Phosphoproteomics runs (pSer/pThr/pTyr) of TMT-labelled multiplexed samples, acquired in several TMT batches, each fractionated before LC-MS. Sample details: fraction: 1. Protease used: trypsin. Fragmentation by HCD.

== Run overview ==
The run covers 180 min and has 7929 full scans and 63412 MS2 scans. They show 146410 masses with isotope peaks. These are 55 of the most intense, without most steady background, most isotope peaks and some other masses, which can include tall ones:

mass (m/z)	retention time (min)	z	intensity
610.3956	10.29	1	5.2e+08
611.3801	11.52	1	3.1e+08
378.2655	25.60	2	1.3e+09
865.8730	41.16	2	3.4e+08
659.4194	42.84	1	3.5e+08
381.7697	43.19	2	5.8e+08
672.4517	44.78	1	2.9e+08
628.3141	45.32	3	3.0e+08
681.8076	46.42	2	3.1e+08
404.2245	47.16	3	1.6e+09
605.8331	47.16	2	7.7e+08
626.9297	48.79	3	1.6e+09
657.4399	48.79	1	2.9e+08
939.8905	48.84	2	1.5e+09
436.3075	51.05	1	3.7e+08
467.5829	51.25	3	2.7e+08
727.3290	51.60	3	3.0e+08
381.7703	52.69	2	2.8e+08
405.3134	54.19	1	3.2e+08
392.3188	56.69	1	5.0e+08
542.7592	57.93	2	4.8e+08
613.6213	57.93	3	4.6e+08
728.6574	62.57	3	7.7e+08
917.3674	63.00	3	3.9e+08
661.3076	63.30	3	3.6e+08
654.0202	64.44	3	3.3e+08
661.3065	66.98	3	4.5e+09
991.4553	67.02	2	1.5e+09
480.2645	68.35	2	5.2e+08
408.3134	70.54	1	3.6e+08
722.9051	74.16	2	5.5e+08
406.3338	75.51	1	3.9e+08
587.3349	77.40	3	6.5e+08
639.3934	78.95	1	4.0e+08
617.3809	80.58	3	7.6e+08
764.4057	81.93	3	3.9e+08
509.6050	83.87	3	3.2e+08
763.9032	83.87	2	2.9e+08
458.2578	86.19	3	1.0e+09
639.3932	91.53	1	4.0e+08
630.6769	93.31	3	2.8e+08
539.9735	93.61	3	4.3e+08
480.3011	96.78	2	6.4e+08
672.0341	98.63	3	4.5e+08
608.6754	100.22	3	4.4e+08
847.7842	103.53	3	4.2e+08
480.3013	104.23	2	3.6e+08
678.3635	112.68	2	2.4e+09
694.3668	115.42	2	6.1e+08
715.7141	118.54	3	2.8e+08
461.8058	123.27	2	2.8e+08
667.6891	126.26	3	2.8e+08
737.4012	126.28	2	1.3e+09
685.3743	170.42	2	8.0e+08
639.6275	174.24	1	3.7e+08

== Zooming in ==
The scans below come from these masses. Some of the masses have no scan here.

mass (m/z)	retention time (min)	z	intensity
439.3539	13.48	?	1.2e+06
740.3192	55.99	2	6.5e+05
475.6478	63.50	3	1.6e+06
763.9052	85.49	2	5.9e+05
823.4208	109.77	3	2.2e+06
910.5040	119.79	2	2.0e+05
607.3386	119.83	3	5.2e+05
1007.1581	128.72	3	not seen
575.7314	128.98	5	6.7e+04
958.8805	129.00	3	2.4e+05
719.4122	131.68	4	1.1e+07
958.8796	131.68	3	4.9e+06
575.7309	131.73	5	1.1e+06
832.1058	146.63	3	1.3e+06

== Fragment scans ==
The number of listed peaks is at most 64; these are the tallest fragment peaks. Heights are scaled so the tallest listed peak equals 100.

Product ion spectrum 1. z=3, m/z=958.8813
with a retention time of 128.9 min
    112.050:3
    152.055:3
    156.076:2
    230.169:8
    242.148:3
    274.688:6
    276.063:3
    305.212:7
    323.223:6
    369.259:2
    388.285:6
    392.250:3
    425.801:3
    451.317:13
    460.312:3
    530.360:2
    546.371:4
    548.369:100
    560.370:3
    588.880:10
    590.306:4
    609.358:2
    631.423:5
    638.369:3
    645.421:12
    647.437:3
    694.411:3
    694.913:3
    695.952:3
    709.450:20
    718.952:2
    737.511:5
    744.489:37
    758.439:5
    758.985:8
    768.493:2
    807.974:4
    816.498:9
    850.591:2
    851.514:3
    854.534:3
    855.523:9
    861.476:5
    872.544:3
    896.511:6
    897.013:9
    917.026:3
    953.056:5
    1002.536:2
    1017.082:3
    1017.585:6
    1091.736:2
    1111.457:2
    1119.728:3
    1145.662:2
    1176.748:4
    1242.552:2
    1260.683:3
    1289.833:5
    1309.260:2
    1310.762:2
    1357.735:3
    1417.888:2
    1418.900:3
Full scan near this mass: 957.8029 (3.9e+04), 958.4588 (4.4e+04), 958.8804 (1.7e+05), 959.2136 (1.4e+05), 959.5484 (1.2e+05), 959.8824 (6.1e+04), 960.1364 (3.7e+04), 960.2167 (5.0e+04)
Ranked matches:
1) (+304.21)-K(+304.21)LS(+79.97)SIGIQVDC(+57.02)IQPVPK(+304.21), 0.95
Fragment assignments:
* 242.148 = internal IQ
* 274.688 = y2++
* 276.063 = internal DC(+57.02)
* 305.212 = whole tag
* 369.259 = b1++
* 425.801 = b2++
* 451.317 = y1
* 460.312 = b3-H3PO4++
* 530.360 = y2-H2O
* 548.369 = y2
* 560.370 = b5-H3PO4++
* 588.880 = b6-H3PO4++
* 609.358 = b5++
* 645.421 = b7-H3PO4++
* 647.437 = y3
* 694.411 = b7++
* 694.913 = b7++ isotope
* 709.450 = b8-H3PO4++
* 737.511 = b1
* 744.489 = y4
* 758.439 = b8++
* 758.985 = b9-H3PO4++
* 807.974 = b9++
* 816.498 = b10-H3PO4++
* 850.591 = b2
* 855.523 = y5-NH3
* 872.544 = y5
* 896.511 = b11-H3PO4++
* 897.013 = b11-H3PO4++ isotope
* 953.056 = b12-H3PO4++
* 1017.082 = b13-H3PO4++
* 1017.585 = b3
* 1119.728 = b5-H3PO4
* 1145.662 = y7
* 1176.748 = b6-H3PO4
* 1260.683 = y8
* 1289.833 = b7-H3PO4
* 1417.888 = b8-H3PO4
* 1418.900 = b8-H3PO4 isotope

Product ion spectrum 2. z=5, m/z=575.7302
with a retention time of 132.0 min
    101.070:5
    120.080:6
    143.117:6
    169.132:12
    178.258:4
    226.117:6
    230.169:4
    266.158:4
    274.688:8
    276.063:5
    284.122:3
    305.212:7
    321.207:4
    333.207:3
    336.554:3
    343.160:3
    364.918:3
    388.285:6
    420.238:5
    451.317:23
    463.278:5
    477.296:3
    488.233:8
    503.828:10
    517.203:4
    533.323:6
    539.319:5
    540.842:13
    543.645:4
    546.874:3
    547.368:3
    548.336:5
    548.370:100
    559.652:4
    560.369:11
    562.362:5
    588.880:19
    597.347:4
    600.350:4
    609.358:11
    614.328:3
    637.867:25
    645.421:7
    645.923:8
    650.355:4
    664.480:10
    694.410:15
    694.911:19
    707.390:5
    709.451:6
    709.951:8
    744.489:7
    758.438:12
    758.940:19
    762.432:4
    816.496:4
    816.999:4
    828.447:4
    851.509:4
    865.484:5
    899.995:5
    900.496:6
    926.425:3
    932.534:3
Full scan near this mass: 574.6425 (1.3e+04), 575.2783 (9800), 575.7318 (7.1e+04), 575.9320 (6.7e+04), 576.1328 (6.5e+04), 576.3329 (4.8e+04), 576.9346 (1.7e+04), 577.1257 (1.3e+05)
Ranked matches:
1) (+304.21)-K(+304.21)LSS(+79.97)IGIQVDC(+57.02)IQPVPK(+304.21), 0.50
2) (+304.21)-K(+304.21)LS(+79.97)SIGIQVDC(+57.02)IQPVPK(+304.21), 0.50
Fragment assignments, taking the likeliest candidate:
* 101.070 = imm Q
* 226.117 = internal QP
* 274.688 = y2++
* 276.063 = internal DC(+57.02)
* 305.212 = whole tag
* 343.160 = internal QVD
* 451.317 = y1
* 503.828 = b4-H3PO4++
* 517.203 = internal DC(+57.02)IQ
* 548.370 = y2
* 560.369 = b5-H3PO4++
* 588.880 = b6-H3PO4++
* 600.350 = b5-H2O++
* 609.358 = b5++
* 637.867 = b6++
* 645.421 = b7-H3PO4++
* 645.923 = b7-H3PO4++ isotope
* 694.410 = b7++
* 694.911 = b7++ isotope
* 709.451 = b8-H3PO4++
* 709.951 = b8-H3PO4++ isotope
* 744.489 = y4
* 758.438 = b8++
* 758.940 = b8++ isotope
* 816.496 = b10-H3PO4++
* 816.999 = b10-H3PO4++ isotope
* 865.484 = b10++

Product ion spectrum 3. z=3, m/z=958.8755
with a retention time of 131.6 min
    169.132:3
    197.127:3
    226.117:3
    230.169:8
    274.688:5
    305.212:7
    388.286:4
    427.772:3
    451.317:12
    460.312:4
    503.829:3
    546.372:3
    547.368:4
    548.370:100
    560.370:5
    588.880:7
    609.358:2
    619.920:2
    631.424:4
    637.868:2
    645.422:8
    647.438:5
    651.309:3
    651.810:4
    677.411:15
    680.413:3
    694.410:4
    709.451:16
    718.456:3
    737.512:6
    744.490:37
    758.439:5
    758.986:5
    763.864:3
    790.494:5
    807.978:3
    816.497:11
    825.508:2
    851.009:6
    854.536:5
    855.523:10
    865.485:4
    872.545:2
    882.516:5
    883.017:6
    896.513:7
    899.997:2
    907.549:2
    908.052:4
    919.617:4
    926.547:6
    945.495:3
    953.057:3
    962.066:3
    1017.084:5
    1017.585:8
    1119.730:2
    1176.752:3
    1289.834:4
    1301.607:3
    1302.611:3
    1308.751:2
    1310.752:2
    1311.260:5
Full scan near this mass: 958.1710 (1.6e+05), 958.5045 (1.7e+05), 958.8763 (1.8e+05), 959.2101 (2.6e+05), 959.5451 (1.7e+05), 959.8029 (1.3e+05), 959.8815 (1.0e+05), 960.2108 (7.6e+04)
The same precursor as scan 1, but 3 min later. Recurring here: that scan's b8++, b9++, y1, y2, y2++, y3, y4 and y5.
Ranked matches:
1) (+304.21)-K(+304.21)LS(+79.97)SIGIQVDC(+57.02)IQPVPK(+304.21), 0.98
Fragment assignments:
* 169.132 = internal PV-CO
* 197.127 = internal PV
* 226.117 = internal QP
* 274.688 = y2++
* 305.212 = whole tag
* 451.317 = y1
* 460.312 = b3-H3PO4++
* 503.829 = b4-H3PO4++
* 548.370 = y2
* 560.370 = b5-H3PO4++
* 588.880 = b6-H3PO4++
* 609.358 = b5++
* 637.868 = b6++
* 645.422 = b7-H3PO4++
* 647.438 = y3
* 694.410 = b7++
* 709.451 = b8-H3PO4++
* 737.512 = b1
* 744.490 = y4
* 758.439 = b8++
* 758.986 = b9-H3PO4++
* 807.978 = b9++
* 816.497 = b10-H3PO4++
* 855.523 = y5-NH3
* 865.485 = b10++
* 872.545 = y5
* 896.513 = b11-H3PO4++
* 919.617 = b3-H3PO4
* 945.495 = b11++
* 953.057 = b12-H3PO4++
* 1017.084 = b13-H3PO4++
* 1017.585 = b3
* 1119.730 = b5-H3PO4
* 1176.752 = b6-H3PO4
* 1289.834 = b7-H3PO4

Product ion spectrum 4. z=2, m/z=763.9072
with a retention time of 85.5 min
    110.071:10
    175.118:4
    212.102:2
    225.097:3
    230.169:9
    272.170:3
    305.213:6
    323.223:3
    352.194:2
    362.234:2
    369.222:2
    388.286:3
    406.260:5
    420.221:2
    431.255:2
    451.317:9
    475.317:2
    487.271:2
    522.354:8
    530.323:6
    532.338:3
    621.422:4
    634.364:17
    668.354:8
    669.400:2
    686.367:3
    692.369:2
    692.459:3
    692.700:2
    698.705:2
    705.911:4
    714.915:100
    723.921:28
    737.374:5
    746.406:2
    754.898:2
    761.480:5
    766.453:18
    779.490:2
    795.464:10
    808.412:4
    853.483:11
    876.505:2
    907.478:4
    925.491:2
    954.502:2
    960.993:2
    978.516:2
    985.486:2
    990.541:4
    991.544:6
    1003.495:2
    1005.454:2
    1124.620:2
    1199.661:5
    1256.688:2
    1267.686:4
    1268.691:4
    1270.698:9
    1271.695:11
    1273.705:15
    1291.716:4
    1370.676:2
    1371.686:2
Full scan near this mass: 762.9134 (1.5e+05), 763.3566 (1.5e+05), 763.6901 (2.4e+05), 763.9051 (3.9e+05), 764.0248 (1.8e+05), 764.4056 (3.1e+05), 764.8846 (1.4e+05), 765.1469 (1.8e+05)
Ranked matches:
1) (+304.21)-TFDS(+79.97)AVAK(+304.21), 0.99
Fragment assignments:
* 305.213 = whole tag
* 406.260 = b1
* 451.317 = y1
* 522.354 = y2
* 621.422 = y3
* 668.354 = b3
* 692.459 = y4
* 714.915 = p-H3PO4++
* 737.374 = b4-H3PO4
* 754.898 = p-H2O++
* 761.480 = y5-H3PO4
* 808.412 = b5-H3PO4
* 876.505 = y6-H3PO4
* 907.478 = b6-H3PO4
* 978.516 = b7-H3PO4
* 1005.454 = b6

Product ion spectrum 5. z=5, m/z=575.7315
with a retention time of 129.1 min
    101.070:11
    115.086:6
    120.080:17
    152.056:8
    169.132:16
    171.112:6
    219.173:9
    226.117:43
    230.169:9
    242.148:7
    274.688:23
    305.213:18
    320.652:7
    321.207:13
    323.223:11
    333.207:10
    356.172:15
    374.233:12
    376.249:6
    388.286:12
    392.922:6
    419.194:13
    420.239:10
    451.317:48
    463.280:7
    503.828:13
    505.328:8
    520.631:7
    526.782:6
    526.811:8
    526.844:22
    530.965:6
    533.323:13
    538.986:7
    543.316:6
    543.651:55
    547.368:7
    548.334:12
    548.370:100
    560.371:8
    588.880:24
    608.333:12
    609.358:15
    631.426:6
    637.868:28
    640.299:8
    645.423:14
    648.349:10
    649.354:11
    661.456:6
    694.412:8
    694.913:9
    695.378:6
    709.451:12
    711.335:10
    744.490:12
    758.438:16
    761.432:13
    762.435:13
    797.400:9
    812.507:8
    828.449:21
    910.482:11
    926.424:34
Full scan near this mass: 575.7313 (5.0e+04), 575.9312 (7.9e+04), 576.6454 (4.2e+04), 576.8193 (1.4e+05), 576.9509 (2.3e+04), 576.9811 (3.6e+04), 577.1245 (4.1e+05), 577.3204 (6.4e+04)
The same neutral mass as scan 1, at another charge and at about the same time. Recurring here: that scan's b5++, b7++, b8++, y1, y2, y2++ and y4.
Ranked matches:
1) (+304.21)-K(+304.21)LS(+79.97)SIGIQVDC(+57.02)IQPVPK(+304.21), 0.55
2) (+304.21)-K(+304.21)LSS(+79.97)IGIQVDC(+57.02)IQPVPK(+304.21), 0.45
Fragment assignments, taking the likeliest candidate:
* 101.070 = imm Q
* 274.688 = y2++
* 305.213 = whole tag
* 451.317 = y1
* 503.828 = b4-H3PO4++
* 548.370 = y2
* 560.371 = b5-H3PO4++
* 588.880 = b6-H3PO4++
* 609.358 = b5++
* 637.868 = b6++
* 645.423 = b7-H3PO4++
* 694.412 = b7++
* 694.913 = b7++ isotope
* 709.451 = b8-H3PO4++
* 744.490 = y4
* 758.438 = b8++

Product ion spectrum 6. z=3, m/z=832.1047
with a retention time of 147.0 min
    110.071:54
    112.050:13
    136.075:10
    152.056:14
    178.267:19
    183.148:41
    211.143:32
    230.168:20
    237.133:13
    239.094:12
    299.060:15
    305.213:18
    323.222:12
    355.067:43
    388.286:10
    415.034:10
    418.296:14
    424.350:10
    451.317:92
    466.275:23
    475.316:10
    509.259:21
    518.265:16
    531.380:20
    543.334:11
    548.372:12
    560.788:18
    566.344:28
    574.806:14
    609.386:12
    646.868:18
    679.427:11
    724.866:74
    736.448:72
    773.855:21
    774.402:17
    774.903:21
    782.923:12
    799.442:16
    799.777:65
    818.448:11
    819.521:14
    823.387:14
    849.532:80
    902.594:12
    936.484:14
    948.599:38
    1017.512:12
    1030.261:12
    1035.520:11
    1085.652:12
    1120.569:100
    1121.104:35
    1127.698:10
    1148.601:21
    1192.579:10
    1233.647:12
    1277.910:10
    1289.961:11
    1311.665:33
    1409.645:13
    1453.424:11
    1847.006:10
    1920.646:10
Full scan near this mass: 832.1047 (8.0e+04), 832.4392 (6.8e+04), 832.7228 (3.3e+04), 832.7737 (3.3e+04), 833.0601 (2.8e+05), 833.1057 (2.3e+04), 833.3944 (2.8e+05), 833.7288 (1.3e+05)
Ranked matches:
1) (+304.21)-S(+79.97)LSTSGESLYHVLGLDK(+304.21), 0.60
2) (+304.21)-SLS(+79.97)TSGESLYHVLGLDK(+304.21), 0.15
3) (+304.21)-SLST(+79.97)SGESLYHVLGLDK(+304.21), 0.10
4) (+304.21)-SLSTS(+79.97)GESLYHVLGLDK(+304.21), 0.05
Fragment assignments, taking the likeliest candidate:
* 110.071 = imm H
* 136.075 = imm Y
* 237.133 = internal HV
* 305.213 = whole tag
* 451.317 = y1
* 543.334 = y7++
* 566.344 = y2
* 679.427 = y3
* 724.866 = b11-H3PO4++
* 736.448 = y4
* 773.855 = b11++
* 774.402 = b12-H3PO4++
* 774.903 = b12-H3PO4++ isotope
* 799.442 = p-H3PO4+++
* 823.387 = b12++
* 849.532 = y5
* 948.599 = y6
* 1035.520 = b8-H3PO4
* 1085.652 = y7
* 1148.601 = b9-H3PO4
* 1311.665 = b10-H3PO4
* 1409.645 = b10

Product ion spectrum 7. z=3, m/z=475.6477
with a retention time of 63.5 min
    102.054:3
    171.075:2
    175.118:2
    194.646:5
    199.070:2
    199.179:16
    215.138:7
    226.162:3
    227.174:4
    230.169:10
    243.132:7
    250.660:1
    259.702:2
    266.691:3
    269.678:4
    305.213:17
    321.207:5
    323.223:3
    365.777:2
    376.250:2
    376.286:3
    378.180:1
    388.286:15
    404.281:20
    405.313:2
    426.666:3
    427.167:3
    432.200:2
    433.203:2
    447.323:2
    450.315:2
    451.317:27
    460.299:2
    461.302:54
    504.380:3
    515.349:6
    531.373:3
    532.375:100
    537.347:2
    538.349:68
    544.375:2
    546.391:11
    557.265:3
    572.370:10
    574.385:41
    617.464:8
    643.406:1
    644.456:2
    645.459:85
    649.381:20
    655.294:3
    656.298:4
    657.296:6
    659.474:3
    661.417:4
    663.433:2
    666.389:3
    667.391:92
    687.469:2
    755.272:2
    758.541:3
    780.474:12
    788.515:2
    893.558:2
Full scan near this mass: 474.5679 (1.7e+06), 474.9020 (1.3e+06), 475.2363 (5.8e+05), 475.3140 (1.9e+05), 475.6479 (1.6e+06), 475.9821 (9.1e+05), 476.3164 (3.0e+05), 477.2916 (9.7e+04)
Ranked matches:
1) VK(+304.21)LIESK(+304.21), 0.99
Fragment assignments:
* 102.054 = imm E
* 199.179 = internal LI-CO
* 215.138 = internal IE-CO
* 226.162 = y1++
* 227.174 = internal LI
* 243.132 = internal IE
* 266.691 = b2++
* 269.678 = y2++
* 305.213 = whole tag
* 451.317 = y1
* 504.380 = a2
* 515.349 = b2-NH3
* 532.375 = b2
* 538.349 = y2
* 546.391 = internal K(+304.21)L
* 617.464 = a3
* 645.459 = b3
* 649.381 = y3-H2O
* 659.474 = internal K(+304.21)LI
* 663.433 = y6++
* 667.391 = y3
* 758.541 = b4
* 780.474 = y4
* 788.515 = internal K(+304.21)LIE
* 893.558 = y5

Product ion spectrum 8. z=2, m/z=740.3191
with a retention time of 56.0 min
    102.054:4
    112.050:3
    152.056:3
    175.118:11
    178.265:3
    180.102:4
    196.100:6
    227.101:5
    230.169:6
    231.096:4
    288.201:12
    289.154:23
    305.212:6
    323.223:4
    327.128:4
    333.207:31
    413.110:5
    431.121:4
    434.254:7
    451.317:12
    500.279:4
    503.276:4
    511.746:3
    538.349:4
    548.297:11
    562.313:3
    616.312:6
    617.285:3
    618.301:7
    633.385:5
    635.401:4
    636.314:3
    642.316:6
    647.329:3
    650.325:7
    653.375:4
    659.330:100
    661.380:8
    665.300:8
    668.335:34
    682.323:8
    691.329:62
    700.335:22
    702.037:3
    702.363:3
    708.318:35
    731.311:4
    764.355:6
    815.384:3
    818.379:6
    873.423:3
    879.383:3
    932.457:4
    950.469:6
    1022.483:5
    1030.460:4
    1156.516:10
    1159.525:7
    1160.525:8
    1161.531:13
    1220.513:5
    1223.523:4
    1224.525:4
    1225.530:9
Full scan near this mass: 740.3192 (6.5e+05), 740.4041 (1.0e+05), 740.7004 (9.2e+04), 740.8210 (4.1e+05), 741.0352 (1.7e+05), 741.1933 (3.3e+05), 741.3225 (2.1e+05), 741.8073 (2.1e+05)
Ranked matches:
1) (+304.21)-ES(+79.97)DAEM(+15.99)ELR, 0.90
Fragment assignments:
* 102.054 = imm E
* 175.118 = y1
* 288.201 = y2
* 305.212 = whole tag
* 434.254 = b1
* 500.279 = y4-CH4SO
* 503.276 = b2-H3PO4
* 618.301 = b3-H3PO4
* 691.329 = p-H3PO4++
* 708.318 = p-CH4SO++
* 731.311 = p-H2O++
* 764.355 = y6
* 815.384 = y7-CH4SO
* 818.379 = b5-H3PO4
* 879.383 = y7

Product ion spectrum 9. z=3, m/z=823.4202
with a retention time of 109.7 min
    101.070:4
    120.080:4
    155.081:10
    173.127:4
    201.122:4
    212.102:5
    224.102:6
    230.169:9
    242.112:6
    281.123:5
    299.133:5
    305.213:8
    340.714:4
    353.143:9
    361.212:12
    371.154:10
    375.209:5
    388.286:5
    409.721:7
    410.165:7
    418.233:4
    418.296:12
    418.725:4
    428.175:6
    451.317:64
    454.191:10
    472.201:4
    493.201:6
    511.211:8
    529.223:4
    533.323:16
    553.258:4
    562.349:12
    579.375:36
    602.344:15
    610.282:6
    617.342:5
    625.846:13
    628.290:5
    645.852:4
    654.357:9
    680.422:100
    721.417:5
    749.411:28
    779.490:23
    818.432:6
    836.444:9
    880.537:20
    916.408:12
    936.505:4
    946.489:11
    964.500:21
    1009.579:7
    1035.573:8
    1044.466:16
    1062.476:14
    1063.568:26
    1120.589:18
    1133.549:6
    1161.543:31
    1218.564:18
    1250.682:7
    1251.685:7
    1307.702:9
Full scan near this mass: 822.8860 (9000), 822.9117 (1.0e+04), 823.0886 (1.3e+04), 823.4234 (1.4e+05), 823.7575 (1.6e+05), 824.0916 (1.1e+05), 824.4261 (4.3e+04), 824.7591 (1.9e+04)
Ranked matches:
1) (+304.21)-LDS(+79.97)FSQVGPGSETVTQK(+304.21), 0.99
Fragment assignments:
* 101.070 = imm Q
* 120.080 = imm F
* 155.081 = internal GP
* 173.127 = internal TV-CO
* 201.122 = internal TV
* 212.102 = internal GPG
* 224.102 = internal PGS-H2O
* 242.112 = internal PGS
* 299.133 = internal GPGS
* 305.213 = whole tag
* 340.714 = y3++
* 371.154 = internal PGSE
* 418.296 = b1
* 451.317 = y1
* 472.201 = internal PGSET
* 533.323 = b2
* 562.349 = y2-NH3
* 579.375 = y2
* 602.344 = b3-H3PO4
* 625.846 = y9++
* 654.357 = y10++
* 680.422 = y3
* 749.411 = b4-H3PO4
* 779.490 = y4
* 836.444 = b5-H3PO4
* 880.537 = y5
* 916.408 = b5-H2O
* 964.500 = b6-H3PO4
* 1009.579 = y6
* 1044.466 = b6-H2O
* 1062.476 = b6
* 1063.568 = b7-H3PO4
* 1120.589 = b8-H3PO4
* 1133.549 = a7
* 1161.543 = b7
* 1218.564 = b8
* 1250.682 = y9
* 1251.685 = y9 isotope
* 1307.702 = y10

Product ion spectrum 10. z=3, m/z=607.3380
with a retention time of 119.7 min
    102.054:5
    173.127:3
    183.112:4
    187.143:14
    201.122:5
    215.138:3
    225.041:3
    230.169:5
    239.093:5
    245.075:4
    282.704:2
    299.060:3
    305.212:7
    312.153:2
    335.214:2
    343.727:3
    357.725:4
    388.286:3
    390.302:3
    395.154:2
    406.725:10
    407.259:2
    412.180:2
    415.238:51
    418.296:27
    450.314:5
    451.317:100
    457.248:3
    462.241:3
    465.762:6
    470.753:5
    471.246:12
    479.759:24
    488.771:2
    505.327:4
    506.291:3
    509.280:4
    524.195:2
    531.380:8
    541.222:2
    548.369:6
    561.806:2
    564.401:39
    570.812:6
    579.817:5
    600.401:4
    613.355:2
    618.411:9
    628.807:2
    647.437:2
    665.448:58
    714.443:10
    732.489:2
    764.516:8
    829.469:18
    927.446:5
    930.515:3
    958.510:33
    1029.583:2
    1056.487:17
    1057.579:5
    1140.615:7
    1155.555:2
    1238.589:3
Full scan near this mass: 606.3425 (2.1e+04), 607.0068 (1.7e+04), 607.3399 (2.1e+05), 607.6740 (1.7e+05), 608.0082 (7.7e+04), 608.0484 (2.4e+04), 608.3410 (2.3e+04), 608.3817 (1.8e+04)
Ranked matches:
1) (+304.21)-LLS(+79.97)NDEVTIK(+304.21), 0.90
Fragment assignments:
* 102.054 = imm E
* 173.127 = internal VT-CO
* 183.112 = internal VT-H2O
* 187.143 = internal TI-CO
* 201.122 = internal VT
* 215.138 = internal TI
* 245.075 = internal DE
* 282.704 = y2++
* 305.212 = whole tag
* 390.302 = a1
* 418.296 = b1
* 451.317 = y1
* 531.380 = b2
* 564.401 = y2
* 600.401 = b3-H3PO4
* 647.437 = y3-H2O
* 665.448 = y3
* 714.443 = b4-H3PO4
* 764.516 = y4
* 829.469 = b5-H3PO4
* 927.446 = b5
* 958.510 = b6-H3PO4
* 1056.487 = b6
* 1057.579 = b7-H3PO4
* 1155.555 = b7
* 1238.589 = b8-H2O

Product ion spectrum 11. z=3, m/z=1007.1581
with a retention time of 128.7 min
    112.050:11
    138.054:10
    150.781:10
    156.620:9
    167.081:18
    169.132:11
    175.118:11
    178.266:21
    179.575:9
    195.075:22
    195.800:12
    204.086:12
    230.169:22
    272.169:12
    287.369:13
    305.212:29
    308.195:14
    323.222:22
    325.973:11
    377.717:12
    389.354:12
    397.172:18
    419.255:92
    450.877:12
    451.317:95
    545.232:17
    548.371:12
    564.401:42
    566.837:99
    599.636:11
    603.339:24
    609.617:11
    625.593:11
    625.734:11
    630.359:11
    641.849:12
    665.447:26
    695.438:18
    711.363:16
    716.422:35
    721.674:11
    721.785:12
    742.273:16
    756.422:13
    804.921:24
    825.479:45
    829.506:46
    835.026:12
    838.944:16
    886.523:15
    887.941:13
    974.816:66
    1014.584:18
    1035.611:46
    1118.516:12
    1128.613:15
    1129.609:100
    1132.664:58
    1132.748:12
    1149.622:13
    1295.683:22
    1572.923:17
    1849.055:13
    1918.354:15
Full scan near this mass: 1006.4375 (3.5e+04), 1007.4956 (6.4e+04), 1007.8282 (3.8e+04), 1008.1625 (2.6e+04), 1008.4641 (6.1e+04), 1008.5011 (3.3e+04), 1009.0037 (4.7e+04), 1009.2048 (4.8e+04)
Ranked matches:
1) (+304.21)-NPSLLGQDPS(+79.97)PETS(+79.97)PPIC(+57.02)TLK(+304.21), 0.75
2) (+304.21)-NPSLLGQDPS(+79.97)PET(+79.97)SPPIC(+57.02)TLK(+304.21), 0.15
3) (+304.21)-NPSLLGQDPSPET(+79.97)S(+79.97)PPIC(+57.02)TLK(+304.21), 0.05
Fragment assignments, taking the likeliest candidate:
* 305.212 = whole tag
* 308.195 = internal PPI
* 419.255 = b1
* 451.317 = y1
* 564.401 = y2
* 566.837 = y7++
* 603.339 = b3
* 665.447 = y3
* 716.422 = b4
* 825.479 = y4
* 829.506 = b5
* 886.523 = b6
* 1014.584 = b7
* 1035.611 = y6
* 1129.609 = b8
* 1132.664 = y7
* 1295.683 = b10-H3PO4

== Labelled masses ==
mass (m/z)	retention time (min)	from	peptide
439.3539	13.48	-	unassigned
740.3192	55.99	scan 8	(+304.21)-ES(+79.97)DAEM(+15.99)ELR
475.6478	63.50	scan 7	VK(+304.21)LIESK(+304.21)
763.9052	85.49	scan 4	(+304.21)-TFDS(+79.97)AVAK(+304.21)
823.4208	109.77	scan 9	(+304.21)-LDS(+79.97)FSQVGPGSETVTQK(+304.21)
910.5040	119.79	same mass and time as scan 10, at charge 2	(+304.21)-LLS(+79.97)NDEVTIK(+304.21)
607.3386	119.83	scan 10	(+304.21)-LLS(+79.97)NDEVTIK(+304.21)
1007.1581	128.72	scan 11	(+304.21)-NPSLLGQDPS(+79.97)PETS(+79.97)PPIC(+57.02)TLK(+304.21) (site uncertain)
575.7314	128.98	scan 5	(+304.21)-K(+304.21)LS(+79.97)SIGIQVDC(+57.02)IQPVPK(+304.21) (site uncertain)
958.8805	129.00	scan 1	(+304.21)-K(+304.21)LS(+79.97)SIGIQVDC(+57.02)IQPVPK(+304.21)
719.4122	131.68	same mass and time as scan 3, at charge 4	(+304.21)-K(+304.21)LS(+79.97)SIGIQVDC(+57.02)IQPVPK(+304.21)
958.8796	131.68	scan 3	(+304.21)-K(+304.21)LS(+79.97)SIGIQVDC(+57.02)IQPVPK(+304.21)
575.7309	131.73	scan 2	(+304.21)-K(+304.21)LSS(+79.97)IGIQVDC(+57.02)IQPVPK(+304.21) (site uncertain)
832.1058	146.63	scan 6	(+304.21)-S(+79.97)LSTSGESLYHVLGLDK(+304.21) (site uncertain)